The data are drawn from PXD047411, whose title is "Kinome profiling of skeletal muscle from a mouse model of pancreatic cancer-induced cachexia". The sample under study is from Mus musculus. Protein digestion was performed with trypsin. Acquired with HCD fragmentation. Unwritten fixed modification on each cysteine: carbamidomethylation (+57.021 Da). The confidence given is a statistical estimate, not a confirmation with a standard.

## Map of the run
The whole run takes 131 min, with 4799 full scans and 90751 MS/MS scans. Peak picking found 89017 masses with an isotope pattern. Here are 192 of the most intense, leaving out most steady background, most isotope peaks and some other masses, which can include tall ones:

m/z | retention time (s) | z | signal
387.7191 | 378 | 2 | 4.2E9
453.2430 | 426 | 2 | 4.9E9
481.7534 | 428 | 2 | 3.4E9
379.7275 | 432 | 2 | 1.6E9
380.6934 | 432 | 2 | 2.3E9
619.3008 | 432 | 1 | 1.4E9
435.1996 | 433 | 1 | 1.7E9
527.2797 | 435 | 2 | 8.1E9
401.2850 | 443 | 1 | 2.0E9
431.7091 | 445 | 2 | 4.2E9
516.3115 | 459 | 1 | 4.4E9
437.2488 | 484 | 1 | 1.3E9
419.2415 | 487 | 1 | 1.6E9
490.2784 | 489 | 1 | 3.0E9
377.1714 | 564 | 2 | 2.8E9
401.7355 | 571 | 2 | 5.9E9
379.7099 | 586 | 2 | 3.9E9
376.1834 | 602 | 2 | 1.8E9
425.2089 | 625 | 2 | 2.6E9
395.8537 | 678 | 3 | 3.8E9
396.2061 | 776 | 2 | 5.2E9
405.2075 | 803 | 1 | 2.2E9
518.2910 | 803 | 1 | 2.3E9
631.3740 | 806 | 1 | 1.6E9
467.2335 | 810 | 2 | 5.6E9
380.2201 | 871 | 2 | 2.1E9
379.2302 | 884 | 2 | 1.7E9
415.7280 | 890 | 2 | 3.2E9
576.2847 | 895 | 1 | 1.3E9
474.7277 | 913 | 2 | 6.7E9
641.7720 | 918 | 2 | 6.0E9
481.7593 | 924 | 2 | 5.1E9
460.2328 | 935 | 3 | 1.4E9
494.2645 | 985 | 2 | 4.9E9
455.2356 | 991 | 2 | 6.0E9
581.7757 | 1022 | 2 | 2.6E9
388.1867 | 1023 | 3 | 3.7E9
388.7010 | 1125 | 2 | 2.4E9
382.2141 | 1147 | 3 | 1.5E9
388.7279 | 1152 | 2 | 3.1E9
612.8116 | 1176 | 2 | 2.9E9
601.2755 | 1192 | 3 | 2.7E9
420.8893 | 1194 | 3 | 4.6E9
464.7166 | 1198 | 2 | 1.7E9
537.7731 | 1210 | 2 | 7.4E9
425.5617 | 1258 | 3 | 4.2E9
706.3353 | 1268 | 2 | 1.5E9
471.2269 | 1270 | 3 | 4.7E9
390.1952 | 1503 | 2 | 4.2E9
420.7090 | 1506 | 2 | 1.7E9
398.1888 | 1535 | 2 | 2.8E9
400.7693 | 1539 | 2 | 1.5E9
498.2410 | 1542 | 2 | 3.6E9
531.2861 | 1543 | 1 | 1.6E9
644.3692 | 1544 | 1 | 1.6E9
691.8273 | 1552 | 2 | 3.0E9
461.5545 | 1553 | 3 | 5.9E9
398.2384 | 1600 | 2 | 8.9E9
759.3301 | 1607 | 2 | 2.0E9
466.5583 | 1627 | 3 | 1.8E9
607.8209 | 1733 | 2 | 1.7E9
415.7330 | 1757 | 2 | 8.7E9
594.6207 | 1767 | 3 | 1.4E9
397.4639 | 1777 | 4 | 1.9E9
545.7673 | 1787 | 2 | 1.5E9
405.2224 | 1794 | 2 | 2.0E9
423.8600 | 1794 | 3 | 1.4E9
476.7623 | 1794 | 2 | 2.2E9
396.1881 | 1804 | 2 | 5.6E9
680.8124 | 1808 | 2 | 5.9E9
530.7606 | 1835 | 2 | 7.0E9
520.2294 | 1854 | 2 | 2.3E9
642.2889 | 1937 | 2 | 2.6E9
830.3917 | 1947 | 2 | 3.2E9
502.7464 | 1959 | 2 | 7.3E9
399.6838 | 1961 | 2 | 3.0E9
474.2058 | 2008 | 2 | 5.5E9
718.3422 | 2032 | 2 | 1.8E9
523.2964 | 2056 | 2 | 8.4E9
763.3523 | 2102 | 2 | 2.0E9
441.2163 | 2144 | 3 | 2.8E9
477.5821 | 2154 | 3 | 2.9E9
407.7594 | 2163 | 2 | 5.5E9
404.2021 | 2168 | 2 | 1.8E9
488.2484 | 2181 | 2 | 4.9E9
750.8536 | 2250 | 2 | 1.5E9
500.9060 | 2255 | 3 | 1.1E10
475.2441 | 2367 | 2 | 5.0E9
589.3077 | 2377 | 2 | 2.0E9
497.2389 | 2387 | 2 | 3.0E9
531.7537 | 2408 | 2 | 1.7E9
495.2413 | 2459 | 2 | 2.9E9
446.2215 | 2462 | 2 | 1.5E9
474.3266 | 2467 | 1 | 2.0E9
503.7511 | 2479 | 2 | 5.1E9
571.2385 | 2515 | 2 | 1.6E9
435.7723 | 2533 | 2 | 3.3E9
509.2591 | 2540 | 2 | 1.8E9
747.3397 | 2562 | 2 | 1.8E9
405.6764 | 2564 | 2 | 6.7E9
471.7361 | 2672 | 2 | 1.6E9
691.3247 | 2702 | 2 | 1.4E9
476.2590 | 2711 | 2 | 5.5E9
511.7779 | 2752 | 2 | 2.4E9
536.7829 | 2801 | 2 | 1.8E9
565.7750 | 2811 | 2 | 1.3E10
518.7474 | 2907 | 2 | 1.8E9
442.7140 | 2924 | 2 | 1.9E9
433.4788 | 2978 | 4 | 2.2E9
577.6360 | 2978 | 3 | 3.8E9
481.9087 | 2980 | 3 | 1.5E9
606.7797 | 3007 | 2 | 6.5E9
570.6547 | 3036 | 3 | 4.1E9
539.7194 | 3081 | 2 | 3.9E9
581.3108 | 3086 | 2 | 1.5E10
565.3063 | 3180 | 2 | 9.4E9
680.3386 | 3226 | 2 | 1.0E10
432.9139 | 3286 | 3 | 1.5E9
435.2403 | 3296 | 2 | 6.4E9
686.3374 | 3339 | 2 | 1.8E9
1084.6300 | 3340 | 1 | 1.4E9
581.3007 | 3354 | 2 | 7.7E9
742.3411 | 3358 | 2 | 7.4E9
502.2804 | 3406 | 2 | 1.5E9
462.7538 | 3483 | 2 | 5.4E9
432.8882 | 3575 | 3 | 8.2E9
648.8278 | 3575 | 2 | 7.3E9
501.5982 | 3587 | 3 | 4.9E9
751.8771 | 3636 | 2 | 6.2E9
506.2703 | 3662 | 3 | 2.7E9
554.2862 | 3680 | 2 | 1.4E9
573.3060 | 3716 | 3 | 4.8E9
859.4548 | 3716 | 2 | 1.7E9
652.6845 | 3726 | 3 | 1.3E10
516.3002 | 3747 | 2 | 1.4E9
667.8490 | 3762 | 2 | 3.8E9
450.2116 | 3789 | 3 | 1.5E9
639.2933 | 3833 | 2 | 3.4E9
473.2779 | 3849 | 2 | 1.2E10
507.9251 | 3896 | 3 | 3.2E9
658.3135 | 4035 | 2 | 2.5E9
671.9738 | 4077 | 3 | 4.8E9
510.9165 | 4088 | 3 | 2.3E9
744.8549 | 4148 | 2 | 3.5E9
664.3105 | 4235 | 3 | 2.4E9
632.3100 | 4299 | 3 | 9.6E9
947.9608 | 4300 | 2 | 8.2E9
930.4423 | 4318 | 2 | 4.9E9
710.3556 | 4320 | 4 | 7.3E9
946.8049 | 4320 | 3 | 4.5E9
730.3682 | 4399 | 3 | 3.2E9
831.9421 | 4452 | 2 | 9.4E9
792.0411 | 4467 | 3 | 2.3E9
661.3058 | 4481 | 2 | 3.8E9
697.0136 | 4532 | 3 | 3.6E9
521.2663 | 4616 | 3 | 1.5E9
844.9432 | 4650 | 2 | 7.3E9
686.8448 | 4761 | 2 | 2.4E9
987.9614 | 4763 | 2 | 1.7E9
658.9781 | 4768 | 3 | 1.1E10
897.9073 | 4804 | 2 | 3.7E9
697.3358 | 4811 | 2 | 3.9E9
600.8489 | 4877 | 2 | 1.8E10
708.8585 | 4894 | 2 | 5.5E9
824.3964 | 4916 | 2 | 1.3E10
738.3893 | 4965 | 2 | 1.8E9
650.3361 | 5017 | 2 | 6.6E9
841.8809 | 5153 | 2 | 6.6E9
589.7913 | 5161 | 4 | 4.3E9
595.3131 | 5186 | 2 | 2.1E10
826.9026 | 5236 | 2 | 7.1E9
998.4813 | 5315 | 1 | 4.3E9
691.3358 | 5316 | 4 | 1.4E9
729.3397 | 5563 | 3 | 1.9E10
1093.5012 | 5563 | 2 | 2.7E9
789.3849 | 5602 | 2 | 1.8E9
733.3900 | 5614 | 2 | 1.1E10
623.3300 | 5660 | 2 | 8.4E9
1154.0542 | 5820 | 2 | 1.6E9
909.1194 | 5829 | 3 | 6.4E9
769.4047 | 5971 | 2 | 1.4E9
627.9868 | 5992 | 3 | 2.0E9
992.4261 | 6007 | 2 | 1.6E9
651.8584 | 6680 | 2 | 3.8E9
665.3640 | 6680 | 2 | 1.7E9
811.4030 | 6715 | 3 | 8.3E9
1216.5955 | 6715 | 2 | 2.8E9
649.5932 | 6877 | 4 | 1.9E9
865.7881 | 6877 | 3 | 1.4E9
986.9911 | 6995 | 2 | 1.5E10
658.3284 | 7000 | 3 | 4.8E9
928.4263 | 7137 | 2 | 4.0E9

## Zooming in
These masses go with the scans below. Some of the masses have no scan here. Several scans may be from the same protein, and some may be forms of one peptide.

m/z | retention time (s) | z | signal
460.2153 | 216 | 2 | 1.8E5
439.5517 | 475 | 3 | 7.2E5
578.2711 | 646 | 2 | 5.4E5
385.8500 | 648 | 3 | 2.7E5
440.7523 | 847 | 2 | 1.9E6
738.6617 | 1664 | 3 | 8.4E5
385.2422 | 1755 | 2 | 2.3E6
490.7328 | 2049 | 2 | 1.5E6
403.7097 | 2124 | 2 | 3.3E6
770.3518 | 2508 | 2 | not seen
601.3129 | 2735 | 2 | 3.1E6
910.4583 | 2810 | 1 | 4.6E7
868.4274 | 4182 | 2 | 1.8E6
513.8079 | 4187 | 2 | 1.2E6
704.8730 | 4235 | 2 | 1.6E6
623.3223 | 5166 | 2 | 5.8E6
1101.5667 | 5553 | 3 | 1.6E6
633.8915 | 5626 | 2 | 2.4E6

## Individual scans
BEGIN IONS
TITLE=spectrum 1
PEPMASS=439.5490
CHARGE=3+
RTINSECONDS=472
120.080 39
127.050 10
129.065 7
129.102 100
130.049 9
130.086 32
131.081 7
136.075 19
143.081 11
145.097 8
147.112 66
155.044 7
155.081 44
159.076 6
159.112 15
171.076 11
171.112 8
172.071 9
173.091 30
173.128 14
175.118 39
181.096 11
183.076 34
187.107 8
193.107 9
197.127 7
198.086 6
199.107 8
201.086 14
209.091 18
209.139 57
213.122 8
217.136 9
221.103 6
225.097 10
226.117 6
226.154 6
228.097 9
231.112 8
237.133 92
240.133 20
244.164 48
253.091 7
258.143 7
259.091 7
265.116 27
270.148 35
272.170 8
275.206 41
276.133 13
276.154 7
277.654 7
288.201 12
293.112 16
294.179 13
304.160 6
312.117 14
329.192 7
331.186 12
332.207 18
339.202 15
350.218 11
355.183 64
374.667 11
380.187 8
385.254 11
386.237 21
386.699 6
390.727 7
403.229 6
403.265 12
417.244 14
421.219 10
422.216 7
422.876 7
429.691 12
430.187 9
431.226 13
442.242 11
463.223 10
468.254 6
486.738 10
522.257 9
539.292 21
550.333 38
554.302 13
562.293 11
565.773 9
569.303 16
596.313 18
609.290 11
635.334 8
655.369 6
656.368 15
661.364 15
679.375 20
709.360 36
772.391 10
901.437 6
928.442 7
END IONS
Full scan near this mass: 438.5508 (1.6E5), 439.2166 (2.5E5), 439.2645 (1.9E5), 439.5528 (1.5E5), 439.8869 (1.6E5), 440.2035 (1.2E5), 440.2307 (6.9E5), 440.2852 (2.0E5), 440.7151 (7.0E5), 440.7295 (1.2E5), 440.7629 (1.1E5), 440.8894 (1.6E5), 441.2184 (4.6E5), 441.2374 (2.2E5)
Suggested sequence: VSSAAEHNSSSLK (90%)
Peak labels: 129.102 y1-18 | 147.112 y1 | 130.086 y1-17 | 159.112 a2 | 609.290 y12^2 | 486.738 y9^2 | 772.391 y7 | 565.773 y11^2 | 522.257 y10^2 | 635.334 y6 | 187.107 b2 | 386.699 y7^2 | 901.437 y8

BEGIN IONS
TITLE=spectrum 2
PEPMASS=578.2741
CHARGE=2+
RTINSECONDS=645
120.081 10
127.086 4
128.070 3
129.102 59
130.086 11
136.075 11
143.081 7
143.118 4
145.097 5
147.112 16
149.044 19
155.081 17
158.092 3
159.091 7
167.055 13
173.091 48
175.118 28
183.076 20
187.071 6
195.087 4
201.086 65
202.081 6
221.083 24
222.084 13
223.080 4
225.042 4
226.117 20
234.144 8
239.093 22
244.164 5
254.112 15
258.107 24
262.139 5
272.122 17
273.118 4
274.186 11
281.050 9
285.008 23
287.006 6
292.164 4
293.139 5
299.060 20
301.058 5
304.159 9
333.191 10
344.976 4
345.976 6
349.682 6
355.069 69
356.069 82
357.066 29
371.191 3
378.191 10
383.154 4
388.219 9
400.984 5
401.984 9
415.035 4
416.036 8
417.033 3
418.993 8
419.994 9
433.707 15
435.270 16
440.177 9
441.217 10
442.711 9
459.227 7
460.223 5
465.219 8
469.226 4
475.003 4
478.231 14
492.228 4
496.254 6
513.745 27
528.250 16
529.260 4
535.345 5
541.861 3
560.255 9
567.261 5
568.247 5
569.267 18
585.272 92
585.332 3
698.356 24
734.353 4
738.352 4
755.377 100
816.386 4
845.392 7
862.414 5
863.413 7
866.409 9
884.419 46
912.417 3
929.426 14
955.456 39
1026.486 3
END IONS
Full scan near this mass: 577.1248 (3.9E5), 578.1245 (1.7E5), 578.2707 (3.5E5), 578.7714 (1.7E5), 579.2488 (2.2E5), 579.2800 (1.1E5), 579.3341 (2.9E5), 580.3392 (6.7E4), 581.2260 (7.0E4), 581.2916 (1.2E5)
Suggested sequence: EAAEGLGSHER (99%)
Peak labels: 755.377 y7 | 585.272 y5 | 201.086 b2 | 173.091 a2 | 884.419 y8 | 955.456 y9 | 175.118 y1 | 513.745 y10^2 | 258.107 internal AEG | 698.356 y6 | 183.076 b2-18 | 569.267 precursor-18^2 | 272.122 b3 | 528.250 y4 | 254.112 b3-18 | 433.707 y8-18^2 | 478.231 y9^2 | 441.217 y3 | 378.191 y7^2 | 866.409 y8-18 | 304.159 y2 | 440.177 b5-18 | 442.711 y8^2 | 143.081 internal AA | 187.071 internal EG | 349.682 y6^2 | 293.139 y5^2 | 567.261 y5-18 | 568.247 y5-17 | 383.154 b4-18 | 738.352 y7-17 | 469.226 y9-18^2 | 371.191 internal AEGL | 158.092 y1-17 | 1026.486 y10

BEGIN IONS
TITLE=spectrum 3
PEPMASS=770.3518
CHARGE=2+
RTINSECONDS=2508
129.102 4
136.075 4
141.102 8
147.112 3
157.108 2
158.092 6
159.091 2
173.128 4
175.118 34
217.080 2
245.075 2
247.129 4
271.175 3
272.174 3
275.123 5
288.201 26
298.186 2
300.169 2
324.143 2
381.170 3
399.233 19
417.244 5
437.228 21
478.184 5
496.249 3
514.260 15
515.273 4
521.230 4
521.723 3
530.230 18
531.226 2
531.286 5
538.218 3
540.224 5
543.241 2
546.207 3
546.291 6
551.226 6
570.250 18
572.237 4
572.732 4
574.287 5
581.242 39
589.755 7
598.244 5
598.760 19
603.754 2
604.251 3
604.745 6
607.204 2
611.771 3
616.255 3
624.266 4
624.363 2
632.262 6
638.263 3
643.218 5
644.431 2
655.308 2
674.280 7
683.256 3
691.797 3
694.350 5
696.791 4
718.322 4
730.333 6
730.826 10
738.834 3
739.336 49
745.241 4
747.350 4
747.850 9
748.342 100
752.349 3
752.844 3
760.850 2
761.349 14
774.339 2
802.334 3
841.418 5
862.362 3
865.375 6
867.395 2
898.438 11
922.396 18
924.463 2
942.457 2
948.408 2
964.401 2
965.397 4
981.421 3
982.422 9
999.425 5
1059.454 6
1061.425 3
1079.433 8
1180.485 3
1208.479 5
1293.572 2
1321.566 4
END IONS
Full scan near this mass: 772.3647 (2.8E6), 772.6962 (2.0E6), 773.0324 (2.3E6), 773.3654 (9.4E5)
Suggested sequence: unknown

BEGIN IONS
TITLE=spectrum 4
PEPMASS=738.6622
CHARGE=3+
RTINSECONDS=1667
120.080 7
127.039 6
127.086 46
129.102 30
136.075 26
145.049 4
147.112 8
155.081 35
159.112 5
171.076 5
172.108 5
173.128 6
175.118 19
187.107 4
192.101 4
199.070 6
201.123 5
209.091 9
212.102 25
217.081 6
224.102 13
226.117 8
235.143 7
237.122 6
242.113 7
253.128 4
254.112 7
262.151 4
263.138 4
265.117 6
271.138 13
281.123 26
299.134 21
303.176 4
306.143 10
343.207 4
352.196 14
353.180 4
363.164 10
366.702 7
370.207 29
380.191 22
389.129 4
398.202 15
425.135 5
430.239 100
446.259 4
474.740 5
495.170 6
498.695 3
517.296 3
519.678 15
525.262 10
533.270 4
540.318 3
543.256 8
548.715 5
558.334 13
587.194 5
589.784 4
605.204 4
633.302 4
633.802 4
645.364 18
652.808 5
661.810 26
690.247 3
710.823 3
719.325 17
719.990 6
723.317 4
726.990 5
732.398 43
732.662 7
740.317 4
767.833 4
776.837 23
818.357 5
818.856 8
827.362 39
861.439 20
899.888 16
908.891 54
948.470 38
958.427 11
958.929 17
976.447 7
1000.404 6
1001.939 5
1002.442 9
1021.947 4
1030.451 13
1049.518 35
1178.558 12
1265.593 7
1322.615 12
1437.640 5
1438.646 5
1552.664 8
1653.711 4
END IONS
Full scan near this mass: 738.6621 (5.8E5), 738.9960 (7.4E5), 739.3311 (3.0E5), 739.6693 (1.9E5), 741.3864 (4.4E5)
Suggested sequence: GPGSVYTDDGSETSESSKPASR (99%)
Peak labels: 430.239 y4 | 908.891 y17^2 | 127.086 a2 | 732.398 y7 | 827.362 y16^2 | 948.470 y9 | 155.081 b2 | 1049.518 y10 | 370.207 a5 | 281.123 b4-18 | 136.075 Imm-Y | 661.810 y13^2 | 212.102 b3 | 776.837 y15^2 | 380.191 b5-18 | 299.134 b4 | 861.439 y8 | 175.118 y1 | 645.364 y6 | 719.325 y14^2 | 958.929 y18^2 isotope | 899.888 y17-18^2 | 398.202 b5 | 224.102 internal PGS-18 | 271.138 a4 | 1030.451 y20^2 | 558.334 y5 | 1322.615 y13 | 1178.558 y11 | 958.427 y18^2 | 525.262 y10^2 | 1002.442 y19^2 isotope | 818.856 y16-18^2 isotope | 543.256 b6-18 | 1552.664 y15 | 242.113 internal PGS | 1265.593 y12 | 366.702 y7^2 | 732.662 precursor-18^3 | 235.143 internal VY-28 | 217.081 internal TD | 495.170 internal YTDD | 265.117 internal YT | 199.070 internal TD-18 | 237.122 internal YT-28 | 818.357 y16-18^2 | 1438.646 y14 isotope | 1437.640 y14 | 474.740 y9^2 | 159.112 internal SV-28 | 652.808 y13-18^2 | 1001.939 y19^2 | 633.802 y12^2 isotope | 263.138 internal VY | 589.784 y11^2 | 1021.947 y20-17^2 | 1653.711 y16 | 633.302 y12^2 | 767.833 y15-18^2 | 262.151 y2 | 187.107 internal SV | 389.129 internal TDDG | 540.318 y5-18

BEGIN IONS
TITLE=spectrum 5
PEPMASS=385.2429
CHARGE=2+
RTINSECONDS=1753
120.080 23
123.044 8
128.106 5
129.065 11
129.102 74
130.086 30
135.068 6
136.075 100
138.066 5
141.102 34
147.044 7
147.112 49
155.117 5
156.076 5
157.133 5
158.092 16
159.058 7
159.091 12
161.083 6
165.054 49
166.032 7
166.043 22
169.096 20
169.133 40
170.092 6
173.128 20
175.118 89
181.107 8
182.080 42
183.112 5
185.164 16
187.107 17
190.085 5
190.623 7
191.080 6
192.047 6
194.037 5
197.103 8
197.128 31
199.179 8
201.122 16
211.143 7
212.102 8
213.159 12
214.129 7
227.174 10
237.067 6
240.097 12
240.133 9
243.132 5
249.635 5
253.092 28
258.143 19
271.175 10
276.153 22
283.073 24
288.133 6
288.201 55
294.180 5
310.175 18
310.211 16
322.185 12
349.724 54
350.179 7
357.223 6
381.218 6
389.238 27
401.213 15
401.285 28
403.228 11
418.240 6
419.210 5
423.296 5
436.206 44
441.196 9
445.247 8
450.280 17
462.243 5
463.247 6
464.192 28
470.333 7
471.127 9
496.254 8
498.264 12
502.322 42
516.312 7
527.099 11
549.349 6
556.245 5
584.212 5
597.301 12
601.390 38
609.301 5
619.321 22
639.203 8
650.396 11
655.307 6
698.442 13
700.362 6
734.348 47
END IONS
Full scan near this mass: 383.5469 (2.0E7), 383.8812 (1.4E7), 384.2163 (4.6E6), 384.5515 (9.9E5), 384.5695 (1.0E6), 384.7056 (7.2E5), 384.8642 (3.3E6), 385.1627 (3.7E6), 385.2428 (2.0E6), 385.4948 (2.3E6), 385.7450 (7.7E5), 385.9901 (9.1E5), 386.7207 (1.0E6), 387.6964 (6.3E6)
Suggested sequence: APVILEK (99%)
Peak labels: 129.102 y1-18 | 349.724 y6^2 | 147.112 y1 | 502.322 y4 | 601.390 y5 | 141.102 a2 | 130.086 y1-17 | 389.238 y3 | 276.153 y2 | 169.096 b2 | 258.143 y2-18 | 310.211 internal PVI | 698.442 y6 | 423.296 internal PVIL

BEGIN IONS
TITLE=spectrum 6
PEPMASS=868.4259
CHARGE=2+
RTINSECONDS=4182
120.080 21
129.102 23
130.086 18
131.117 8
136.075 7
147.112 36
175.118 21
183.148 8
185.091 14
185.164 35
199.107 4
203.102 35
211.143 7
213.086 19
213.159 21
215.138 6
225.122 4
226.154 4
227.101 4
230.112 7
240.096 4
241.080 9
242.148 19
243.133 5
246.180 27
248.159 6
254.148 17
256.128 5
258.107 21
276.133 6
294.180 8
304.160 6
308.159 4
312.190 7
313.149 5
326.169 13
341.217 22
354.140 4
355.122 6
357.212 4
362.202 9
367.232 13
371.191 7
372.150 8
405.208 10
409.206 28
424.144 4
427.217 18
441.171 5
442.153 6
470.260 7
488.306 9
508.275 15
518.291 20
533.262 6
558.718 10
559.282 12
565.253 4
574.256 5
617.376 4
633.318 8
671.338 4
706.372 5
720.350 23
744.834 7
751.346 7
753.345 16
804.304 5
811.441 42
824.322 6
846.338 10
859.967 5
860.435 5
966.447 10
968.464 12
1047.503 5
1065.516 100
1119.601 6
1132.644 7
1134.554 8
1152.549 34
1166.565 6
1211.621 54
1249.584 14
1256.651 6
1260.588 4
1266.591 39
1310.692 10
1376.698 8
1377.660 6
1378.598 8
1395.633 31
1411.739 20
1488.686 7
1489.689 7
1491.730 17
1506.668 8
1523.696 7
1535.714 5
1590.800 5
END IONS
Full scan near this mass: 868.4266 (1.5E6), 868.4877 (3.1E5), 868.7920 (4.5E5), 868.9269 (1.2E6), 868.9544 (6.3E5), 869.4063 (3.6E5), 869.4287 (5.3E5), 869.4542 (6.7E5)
Suggested sequence: VLQENSPTFSDLTER (99%)
Peak labels: 1065.516 y9 | 1266.591 y11 | 185.164 a2 | 1152.549 y10 | 1395.633 y12 | 720.350 y6 | 341.217 b3 | 213.159 b2 | 120.080 Imm-F | 175.118 y1 | 518.291 y4 | 753.345 y13-18^2 | 968.464 y8 | 405.208 y3 | 372.150 internal QEN | 1378.598 y12-17 | 1506.668 y13-17 | 633.318 y5 | 1523.696 y13 | 371.191 internal LQE | 470.260 b4 | 304.160 y2 | 533.262 y9^2 | 1047.503 y9-18 | 354.140 internal QEN-18 | 671.338 b6
Probably mixed in: DPITVPERPEDLEVK (2+), giving 147.112 y1 | 213.086 b2 | 246.180 y2 | 326.169 b3 | 427.217 b4 | 488.306 y4 | 1211.621 y10 | 1310.692 y11 | 1411.739 y12 | 1491.730 b13 | 1590.800 b14

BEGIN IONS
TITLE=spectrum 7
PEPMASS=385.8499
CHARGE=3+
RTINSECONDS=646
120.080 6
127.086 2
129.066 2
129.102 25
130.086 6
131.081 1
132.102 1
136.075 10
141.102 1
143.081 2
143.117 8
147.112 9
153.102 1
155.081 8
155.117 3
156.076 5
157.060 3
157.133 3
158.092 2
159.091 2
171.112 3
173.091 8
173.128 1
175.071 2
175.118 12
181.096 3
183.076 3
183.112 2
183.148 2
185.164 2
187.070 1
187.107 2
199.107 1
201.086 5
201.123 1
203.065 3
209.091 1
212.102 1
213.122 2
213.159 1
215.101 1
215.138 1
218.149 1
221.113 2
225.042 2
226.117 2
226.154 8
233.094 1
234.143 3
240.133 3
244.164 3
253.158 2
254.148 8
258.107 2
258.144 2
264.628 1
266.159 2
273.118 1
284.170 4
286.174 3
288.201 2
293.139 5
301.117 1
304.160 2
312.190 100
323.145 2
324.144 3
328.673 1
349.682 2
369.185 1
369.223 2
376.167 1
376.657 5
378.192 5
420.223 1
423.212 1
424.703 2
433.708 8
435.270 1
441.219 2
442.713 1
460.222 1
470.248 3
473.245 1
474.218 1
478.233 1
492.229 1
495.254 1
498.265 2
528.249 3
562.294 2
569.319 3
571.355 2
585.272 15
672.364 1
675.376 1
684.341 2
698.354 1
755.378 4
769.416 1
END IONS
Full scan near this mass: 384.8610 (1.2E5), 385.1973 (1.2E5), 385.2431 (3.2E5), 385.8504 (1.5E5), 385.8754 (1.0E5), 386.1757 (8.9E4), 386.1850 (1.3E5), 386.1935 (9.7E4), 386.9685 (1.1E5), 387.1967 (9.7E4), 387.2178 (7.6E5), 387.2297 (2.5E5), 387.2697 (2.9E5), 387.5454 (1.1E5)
The same neutral mass as scan 2, at another charge and at about the same time. The peaks in common include that scan's y5, y5^2, y6, y6^2, y7, y7^2, y8^2 and y9^2.
Suggested sequence: EAAEGLGSHER (99%)
Peak labels: 585.272 y5 | 175.118 y1 | 173.091 a2 | 433.708 y8-18^2 | 378.192 y7^2 | 201.086 b2 | 293.139 y5^2 | 755.378 y7 | 183.076 b2-18 | 240.133 internal LGS-18 | 528.249 y4 | 441.219 y3 | 258.107 internal AEG | 258.144 internal LGS | 304.160 y2 | 221.113 y3^2 | 158.092 y1-17 | 349.682 y6^2 | 698.354 y6 | 369.185 y7-18^2 | 478.233 y9^2 | 442.713 y8^2 | 264.628 y4^2 | 423.212 y3-18

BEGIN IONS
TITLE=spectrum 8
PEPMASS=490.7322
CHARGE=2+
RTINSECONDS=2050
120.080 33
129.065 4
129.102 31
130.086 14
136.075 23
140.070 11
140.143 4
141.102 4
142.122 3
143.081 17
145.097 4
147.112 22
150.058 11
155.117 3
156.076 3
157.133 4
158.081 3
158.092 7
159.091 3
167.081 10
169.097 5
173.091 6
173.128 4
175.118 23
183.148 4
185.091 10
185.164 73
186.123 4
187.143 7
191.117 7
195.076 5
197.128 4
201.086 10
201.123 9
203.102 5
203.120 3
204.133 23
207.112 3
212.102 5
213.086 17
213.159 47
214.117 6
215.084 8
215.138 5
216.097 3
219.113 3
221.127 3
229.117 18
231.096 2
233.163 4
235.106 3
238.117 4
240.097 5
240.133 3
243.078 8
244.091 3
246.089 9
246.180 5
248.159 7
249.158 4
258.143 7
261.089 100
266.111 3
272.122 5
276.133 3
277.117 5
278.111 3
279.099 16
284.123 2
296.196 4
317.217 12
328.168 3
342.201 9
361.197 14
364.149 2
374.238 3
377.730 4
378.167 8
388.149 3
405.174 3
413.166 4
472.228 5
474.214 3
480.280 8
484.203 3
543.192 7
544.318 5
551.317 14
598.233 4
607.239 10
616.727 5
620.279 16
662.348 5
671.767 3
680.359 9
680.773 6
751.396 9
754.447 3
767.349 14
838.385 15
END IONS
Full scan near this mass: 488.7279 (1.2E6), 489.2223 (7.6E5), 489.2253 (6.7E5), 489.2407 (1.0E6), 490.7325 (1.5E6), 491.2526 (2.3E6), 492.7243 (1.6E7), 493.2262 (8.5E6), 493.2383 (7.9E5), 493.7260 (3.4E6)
Suggested sequence: AAAFENMAR (95%)
Peak labels: 120.080 Imm-F | 175.118 y1 | 143.081 b2 | 620.279 y5 | 838.385 y7 | 767.349 y6 | 158.092 y1-17 | 214.117 b3 | 186.123 a3 | 474.214 y4-17

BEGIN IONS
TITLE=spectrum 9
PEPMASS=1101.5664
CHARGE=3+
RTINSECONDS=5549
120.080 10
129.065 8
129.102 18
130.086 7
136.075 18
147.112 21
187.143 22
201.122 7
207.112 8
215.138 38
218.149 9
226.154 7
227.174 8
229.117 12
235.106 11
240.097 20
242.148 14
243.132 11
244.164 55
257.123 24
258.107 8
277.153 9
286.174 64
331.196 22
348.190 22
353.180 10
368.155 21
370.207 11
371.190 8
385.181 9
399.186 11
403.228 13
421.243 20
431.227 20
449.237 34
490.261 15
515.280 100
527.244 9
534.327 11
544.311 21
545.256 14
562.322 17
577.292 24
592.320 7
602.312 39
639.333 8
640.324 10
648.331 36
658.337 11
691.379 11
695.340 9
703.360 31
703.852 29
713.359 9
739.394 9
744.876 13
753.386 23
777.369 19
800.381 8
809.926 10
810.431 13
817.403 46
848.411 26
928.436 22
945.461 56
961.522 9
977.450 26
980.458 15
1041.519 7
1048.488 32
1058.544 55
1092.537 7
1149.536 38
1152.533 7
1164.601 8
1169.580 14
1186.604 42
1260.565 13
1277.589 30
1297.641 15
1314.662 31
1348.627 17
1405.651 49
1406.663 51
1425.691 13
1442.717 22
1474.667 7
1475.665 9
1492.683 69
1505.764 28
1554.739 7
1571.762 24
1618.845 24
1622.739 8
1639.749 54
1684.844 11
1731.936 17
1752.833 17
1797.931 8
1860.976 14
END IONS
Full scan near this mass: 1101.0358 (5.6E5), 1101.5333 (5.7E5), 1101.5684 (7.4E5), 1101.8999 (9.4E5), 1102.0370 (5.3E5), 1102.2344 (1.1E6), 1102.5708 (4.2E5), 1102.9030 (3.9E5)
Suggested sequence: LDSTQLQQLHNQVLLEQQQLQNTSPSSPK (99%)
Peak labels: 515.280 y5 | 945.461 y9 | 244.164 y2 | 1058.544 y10 | 817.403 y8 | 1186.604 y11 | 602.312 y6 | 1314.662 y12 | 703.360 y7 | 703.852 b12^2 | 1505.764 b13 | 1618.845 b14 | 257.123 internal QQ | 1571.762 y14 | 753.386 b13^2 | 1442.717 y13 | 928.436 y9-17 | 331.196 y3 | 147.112 y1 | 240.097 internal EQ-18 | 129.102 y1-18 | 1731.936 b15 | 1297.641 y12-17 | 242.148 internal QL | 545.256 b5 | 1169.580 y11-17 | 1860.976 b16 | 1425.691 y13-17 | 744.876 b13-17^2 | 810.431 b14^2 isotope | 229.117 b2 | 1684.844 y15 | 370.207 internal QLQ | 243.132 internal LE | 399.186 b4-18 | 658.337 b6 | 640.324 b6-18 | 809.926 b14^2 | 353.180 internal LEQ-18 | 695.340 b12-17^2 | 385.181 internal QQQ | 527.244 b5-18 | 258.107 internal EQ | 1164.601 b10 | 371.190 internal LEQ | 800.381 y8-17 | 227.174 internal LL | 1797.931 y16 | 1554.739 y14-17 | 1041.519 y10-17 | 226.154 y2-18 | 130.086 y1-17 | 201.122 a2
Probably mixed in: TLAYLFSGAQTAEAEASSGGAAK (2+), giving 215.138 b2 | 218.149 y2 | 286.174 b3 | 403.228 y5 | 449.237 b4 | 490.261 y6 | 562.322 b5 | 577.292 y7 | 648.331 y8 | 777.369 y9 | 848.411 y10 | 977.450 y11 | 1048.488 y12 | 1149.536 y13 | 1277.589 y14 | 1348.627 y15 | 1405.651 y16 | 1492.683 y17 | 1639.749 y18 | 1752.833 y19

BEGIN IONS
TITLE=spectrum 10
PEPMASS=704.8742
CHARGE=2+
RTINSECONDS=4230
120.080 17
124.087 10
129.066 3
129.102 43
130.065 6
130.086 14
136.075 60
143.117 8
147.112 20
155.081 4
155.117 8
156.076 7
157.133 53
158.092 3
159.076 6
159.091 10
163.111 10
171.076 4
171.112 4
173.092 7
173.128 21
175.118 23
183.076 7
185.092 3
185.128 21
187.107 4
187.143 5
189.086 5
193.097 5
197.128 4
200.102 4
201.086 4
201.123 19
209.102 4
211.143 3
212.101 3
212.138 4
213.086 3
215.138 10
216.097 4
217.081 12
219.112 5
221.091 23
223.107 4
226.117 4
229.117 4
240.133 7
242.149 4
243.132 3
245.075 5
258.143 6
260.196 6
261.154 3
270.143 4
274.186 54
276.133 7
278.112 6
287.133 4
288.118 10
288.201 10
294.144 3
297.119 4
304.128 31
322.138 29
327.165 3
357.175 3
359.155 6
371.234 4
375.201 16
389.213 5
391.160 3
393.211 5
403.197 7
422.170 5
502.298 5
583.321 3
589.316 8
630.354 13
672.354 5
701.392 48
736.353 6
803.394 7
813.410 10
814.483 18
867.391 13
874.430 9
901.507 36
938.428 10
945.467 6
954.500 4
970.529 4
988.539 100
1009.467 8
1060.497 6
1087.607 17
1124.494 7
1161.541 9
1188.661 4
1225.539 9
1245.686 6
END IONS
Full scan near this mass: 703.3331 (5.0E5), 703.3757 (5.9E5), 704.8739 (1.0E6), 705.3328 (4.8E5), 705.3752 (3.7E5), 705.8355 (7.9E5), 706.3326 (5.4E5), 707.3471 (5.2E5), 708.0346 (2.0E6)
Suggested sequence: YGTVSSIAQLDVR (99%)
Peak labels: 988.539 y9 | 136.075 Imm-Y | 274.186 y2 | 701.392 y6 | 901.507 y8 | 304.128 b3-18 | 322.138 b3 | 175.118 y1 | 221.091 b2 | 173.128 internal TV-28 | 201.123 internal TV | 814.483 y7 | 1087.607 y10 | 630.354 y5 | 240.133 internal GTV-18 | 403.197 b4-18 | 159.076 internal GT | 1245.686 y12 | 258.143 internal GTV | 193.097 a2 | 389.213 y3 | 502.298 y4 | 187.107 internal VS | 970.529 y9-18 | 229.117 internal LD | 242.149 internal QL | 200.102 internal AQ | 1188.661 y11 | 158.092 y1-17 | 357.175 internal QLD | 294.144 a3
Probably mixed in: AITDAAMM(ox)AEELK (2+), giving 147.112 y1 | 185.128 b2 | 260.196 y2 | 589.316 y5 | 736.353 y6 | 867.391 y7 | 938.428 y8 | 1009.467 y9 | 1124.494 y10 | 1225.539 y11

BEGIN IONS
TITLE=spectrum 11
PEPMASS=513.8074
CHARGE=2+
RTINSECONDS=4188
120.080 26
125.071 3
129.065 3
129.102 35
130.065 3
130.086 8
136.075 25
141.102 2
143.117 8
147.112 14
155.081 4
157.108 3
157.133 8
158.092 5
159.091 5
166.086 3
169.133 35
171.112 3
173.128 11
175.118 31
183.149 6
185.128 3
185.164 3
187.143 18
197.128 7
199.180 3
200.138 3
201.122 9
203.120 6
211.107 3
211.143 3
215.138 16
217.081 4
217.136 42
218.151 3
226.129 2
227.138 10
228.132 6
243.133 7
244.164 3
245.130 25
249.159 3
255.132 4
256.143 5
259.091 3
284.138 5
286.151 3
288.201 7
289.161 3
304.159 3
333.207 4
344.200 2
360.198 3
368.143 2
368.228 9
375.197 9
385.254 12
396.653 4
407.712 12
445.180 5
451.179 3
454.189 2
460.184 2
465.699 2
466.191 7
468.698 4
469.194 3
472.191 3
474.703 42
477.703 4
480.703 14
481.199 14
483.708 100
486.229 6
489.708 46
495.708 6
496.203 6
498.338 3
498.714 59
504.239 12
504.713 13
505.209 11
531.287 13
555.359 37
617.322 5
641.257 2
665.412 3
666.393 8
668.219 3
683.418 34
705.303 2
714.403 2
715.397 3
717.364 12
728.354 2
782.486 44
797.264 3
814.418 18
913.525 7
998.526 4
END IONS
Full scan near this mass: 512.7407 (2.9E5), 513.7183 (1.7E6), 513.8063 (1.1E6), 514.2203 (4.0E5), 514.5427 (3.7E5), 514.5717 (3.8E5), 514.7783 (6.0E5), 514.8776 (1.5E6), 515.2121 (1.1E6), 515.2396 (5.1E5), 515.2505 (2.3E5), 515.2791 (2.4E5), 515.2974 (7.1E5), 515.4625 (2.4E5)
Suggested sequence: LMVQGLPIR (99%)
Peak labels: 782.486 y7 | 217.136 a2 | 555.359 y5 | 683.418 y6 | 175.118 y1 | 245.130 b2 | 385.254 y3 | 368.228 y3-17 | 666.393 y6-17 | 913.525 y8 | 288.201 y2 | 158.092 y1-17 | 157.108 y1-18 | 498.338 y4 | 344.200 b3

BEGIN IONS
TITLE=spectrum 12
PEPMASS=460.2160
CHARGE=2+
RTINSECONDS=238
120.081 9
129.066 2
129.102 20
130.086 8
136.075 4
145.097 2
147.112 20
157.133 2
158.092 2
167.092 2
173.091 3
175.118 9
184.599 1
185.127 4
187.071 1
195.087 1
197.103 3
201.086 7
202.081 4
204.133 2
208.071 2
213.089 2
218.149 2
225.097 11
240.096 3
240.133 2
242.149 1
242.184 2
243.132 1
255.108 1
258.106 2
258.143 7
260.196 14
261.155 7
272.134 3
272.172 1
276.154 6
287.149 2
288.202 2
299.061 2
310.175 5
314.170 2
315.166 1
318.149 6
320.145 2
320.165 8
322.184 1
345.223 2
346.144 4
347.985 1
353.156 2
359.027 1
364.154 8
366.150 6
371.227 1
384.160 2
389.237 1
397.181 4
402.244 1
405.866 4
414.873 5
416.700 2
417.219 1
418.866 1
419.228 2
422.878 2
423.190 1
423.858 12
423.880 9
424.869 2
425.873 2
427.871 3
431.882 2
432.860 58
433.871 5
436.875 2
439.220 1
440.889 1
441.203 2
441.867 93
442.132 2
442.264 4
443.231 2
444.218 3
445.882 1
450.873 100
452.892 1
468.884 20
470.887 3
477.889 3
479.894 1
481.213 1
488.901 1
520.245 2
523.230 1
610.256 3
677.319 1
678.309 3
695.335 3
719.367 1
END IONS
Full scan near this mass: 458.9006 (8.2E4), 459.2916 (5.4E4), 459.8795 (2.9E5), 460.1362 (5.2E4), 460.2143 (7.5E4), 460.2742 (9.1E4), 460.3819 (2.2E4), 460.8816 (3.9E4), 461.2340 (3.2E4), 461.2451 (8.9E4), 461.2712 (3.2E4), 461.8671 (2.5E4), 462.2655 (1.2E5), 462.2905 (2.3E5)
Suggested sequence: SHQQEYK (90%)
Peak labels: 129.102 y1-18 | 147.112 y1 | 225.097 b2 | 130.086 y1-17 | 310.175 y2 | 136.075 Imm-Y | 695.335 y5 | 197.103 a2 | 678.309 y5-17 | 610.256 b5 | 416.700 y6^2 | 353.156 b3 | 677.319 y5-18 | 481.213 b4 | 439.220 y3

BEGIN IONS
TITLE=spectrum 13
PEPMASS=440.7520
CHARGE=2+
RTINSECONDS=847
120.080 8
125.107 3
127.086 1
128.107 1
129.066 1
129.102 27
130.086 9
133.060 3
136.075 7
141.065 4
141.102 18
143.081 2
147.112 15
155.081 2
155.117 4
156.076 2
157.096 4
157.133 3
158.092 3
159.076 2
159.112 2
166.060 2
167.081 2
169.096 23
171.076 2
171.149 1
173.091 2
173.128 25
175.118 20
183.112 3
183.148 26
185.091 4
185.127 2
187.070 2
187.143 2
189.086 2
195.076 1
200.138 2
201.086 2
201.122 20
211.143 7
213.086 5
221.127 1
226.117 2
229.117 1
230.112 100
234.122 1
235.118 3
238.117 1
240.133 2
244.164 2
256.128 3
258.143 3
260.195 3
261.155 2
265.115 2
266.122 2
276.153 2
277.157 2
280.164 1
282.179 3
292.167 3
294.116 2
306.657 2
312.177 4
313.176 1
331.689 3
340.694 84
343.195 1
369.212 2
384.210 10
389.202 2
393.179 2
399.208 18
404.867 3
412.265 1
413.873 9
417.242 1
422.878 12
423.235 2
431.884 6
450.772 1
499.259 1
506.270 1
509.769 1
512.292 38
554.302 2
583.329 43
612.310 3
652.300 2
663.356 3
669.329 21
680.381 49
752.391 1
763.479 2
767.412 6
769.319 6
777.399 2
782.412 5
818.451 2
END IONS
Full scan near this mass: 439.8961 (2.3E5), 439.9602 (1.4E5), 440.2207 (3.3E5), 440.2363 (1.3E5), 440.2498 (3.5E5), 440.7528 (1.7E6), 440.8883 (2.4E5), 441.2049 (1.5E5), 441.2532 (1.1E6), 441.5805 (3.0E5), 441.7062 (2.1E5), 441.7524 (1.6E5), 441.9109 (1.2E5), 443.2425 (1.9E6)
Suggested sequence: LSPALSHR (99%)
Peak labels: 340.694 y6^2 | 680.381 y6 | 583.329 y5 | 512.292 y4 | 173.128 a2 | 169.096 internal PA | 175.118 y1 | 201.122 b2 | 399.208 y3 | 141.102 internal PA-28 | 384.210 y7^2 | 767.412 y7 | 185.091 internal SP | 312.177 y2 | 157.096 internal SP-28 | 158.092 y1-17 | 282.179 internal PAL | 292.167 y5^2 | 331.689 y6-18^2 | 663.356 y6-17 | 183.112 b2-18 | 157.133 internal AL-28 | 256.128 internal SPA | 167.081 internal SP-18 | 369.212 b4 | 185.127 internal AL | 280.164 b3-18 | 506.270 internal PALSH | 238.117 internal SPA-18

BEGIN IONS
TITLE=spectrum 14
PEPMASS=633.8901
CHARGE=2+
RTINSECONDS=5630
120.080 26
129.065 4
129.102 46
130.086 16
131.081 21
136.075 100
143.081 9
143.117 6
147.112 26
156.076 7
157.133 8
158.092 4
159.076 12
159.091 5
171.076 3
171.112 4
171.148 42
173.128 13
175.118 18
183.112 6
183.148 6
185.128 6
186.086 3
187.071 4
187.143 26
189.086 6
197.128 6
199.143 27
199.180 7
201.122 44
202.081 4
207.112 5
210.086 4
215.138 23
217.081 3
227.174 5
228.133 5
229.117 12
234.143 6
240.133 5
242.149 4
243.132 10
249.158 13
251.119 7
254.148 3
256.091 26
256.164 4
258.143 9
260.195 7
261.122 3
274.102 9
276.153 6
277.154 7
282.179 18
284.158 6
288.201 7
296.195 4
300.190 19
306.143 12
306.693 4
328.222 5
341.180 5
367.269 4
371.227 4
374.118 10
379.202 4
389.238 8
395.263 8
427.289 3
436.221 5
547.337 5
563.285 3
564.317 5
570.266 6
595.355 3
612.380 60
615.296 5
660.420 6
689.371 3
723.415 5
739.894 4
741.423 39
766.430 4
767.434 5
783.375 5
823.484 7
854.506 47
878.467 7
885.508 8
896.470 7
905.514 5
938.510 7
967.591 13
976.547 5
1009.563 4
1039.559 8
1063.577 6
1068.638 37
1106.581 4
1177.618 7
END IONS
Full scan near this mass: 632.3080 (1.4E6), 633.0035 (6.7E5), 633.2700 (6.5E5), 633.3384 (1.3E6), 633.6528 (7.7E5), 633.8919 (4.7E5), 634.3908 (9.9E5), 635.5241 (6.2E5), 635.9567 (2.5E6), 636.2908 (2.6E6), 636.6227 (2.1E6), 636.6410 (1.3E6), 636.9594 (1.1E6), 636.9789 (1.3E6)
Suggested sequence: VVTLLEPLNLR (99%)
Peak labels: 612.380 y5 | 854.506 y7 | 171.148 a2 | 741.423 y6 | 1068.638 y9 | 199.143 b2 | 300.190 b3 | 175.118 y1 | 282.179 b3-18 | 967.591 y8 | 395.263 b4-18 | 288.201 y2 | 328.222 internal TLL | 723.415 y6-18 | 306.693 y5^2 | 158.092 y1-17 | 427.289 internal VTLL | 595.355 y5-17

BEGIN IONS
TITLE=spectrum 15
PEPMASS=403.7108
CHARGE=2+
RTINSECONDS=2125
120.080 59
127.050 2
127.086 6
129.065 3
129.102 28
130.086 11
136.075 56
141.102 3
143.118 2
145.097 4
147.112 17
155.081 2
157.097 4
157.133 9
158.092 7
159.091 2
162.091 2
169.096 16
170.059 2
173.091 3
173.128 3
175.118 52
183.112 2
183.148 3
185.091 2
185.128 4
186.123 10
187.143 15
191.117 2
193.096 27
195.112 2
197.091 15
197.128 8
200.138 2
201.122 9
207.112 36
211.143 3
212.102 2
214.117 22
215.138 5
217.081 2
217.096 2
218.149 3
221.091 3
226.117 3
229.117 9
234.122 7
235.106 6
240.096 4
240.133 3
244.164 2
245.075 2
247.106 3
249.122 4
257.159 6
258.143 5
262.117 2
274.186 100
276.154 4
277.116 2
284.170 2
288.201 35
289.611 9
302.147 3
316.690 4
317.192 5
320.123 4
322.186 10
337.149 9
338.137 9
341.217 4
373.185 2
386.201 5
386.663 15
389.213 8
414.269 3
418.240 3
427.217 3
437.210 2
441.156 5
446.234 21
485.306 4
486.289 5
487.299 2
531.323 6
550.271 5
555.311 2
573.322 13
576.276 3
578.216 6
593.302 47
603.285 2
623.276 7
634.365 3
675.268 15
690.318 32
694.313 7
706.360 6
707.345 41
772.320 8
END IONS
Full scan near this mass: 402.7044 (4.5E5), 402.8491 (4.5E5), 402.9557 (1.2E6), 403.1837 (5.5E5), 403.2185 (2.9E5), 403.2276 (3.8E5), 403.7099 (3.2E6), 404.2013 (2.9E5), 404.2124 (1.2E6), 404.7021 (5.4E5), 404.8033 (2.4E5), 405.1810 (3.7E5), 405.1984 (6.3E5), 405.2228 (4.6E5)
Suggested sequence: VNFGDVR (99%)
Peak labels: 274.186 y2 | 120.080 Imm-F | 175.118 y1 | 593.302 y5 | 707.345 y6 | 690.318 y6-17 | 214.117 b2 | 446.234 y4 | 197.091 b2-17 | 186.123 a2 | 389.213 y3 | 234.122 internal NF-28 | 158.092 y1-17 | 257.159 y2-17 | 320.123 internal FGD | 576.276 y5-17 | 262.117 internal NF

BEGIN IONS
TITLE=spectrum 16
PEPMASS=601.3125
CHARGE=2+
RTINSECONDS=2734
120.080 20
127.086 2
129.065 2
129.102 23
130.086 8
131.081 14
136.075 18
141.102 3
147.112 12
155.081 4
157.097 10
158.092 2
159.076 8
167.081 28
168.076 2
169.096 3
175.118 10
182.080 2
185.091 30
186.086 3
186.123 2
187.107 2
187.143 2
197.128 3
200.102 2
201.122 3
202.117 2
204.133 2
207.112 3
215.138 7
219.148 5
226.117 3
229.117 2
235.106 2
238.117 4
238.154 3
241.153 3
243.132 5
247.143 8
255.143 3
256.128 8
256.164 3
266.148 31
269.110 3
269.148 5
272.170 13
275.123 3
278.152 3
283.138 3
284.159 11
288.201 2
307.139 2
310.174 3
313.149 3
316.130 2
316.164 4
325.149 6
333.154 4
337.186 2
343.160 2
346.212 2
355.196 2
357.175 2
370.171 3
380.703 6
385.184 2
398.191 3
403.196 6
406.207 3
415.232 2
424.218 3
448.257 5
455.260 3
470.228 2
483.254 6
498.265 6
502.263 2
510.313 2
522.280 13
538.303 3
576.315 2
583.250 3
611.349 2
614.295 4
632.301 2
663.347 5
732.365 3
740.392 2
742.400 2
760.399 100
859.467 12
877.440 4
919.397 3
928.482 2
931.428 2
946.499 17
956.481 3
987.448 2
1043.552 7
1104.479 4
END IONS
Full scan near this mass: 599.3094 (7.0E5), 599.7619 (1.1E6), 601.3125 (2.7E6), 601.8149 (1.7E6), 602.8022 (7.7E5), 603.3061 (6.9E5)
Suggested sequence: SAPSVPSQGLMK (99%)
Peak labels: 760.399 y7 | 266.148 internal PSV-18 | 129.102 y1-18 | 946.499 y9 | 131.081 a2 | 522.280 y10^2 | 147.112 y1 | 859.467 y8 | 284.159 internal PSV | 256.128 b3 | 159.076 b2 | 130.086 y1-17 | 1043.552 y10 | 325.149 b4-18 | 483.254 internal PSQGL | 380.703 y7^2 | 448.257 y4 | 663.347 y6 | 614.295 internal PSQGLM | 238.117 b3-18 | 424.218 b5-18 | 278.152 y2 | 370.171 internal PSQG | 313.149 internal PSQ | 576.315 y5 | 355.196 internal APSV | 343.160 b4 | 928.482 y9-18

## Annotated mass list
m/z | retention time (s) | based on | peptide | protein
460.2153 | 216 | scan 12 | SHQQEYK | Mypn
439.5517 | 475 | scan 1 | VSSAAEHNSSSLK | Uncharacterized protein C4orf54 homolog (E0CYV9)
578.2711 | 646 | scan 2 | EAAEGLGSHER | Capn2
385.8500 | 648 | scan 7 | EAAEGLGSHER | Capn2
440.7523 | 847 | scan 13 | LSPALSHR | Mypn
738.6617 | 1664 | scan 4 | GPGSVYTDDGSETSESSKPASR | Uncharacterized protein C4orf54 homolog (E0CYV9)
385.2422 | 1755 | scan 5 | APVILEK | Mypn
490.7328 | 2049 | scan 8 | AAAFENMAR | Uncharacterized protein C4orf54 homolog (E0CYV9)
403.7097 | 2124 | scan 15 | VNFGDVR | Mypn
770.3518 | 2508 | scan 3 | unlabelled | -
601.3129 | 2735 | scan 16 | SAPSVPSQGLMK | Mypn
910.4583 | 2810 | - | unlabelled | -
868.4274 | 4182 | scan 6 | VLQENSPTFSDLTER | Mypn
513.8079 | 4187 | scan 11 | LMVQGLPIR | Mypn
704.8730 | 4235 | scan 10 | YGTVSSIAQLDVR | Mypn
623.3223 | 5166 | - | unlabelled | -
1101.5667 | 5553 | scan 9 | LDSTQLQQLHNQVLLEQQQLQNTSPSSPK | Mypn
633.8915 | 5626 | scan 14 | VVTLLEPLNLR | Uncharacterized protein C4orf54 homolog (E0CYV9)

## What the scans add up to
- Scans 1, 4, 8 and 14: 4 peptides of Uncharacterized protein C4orf54 homolog (E0CYV9). These scans cover residues 544-556, 735-745, 766-787 and 1349-1357 of its 1786 residues.
- Scans 5, 6, 9, 10, 11, 12, 13, 15 and 16: 9 peptides of Myopalladin (Mypn, Q5DTJ9). These scans cover residues 189-203, 518-530, 655-683, 847-858, 887-900, 1030-1038, 1041-1048 and 1166-1172 of its 1315 residues.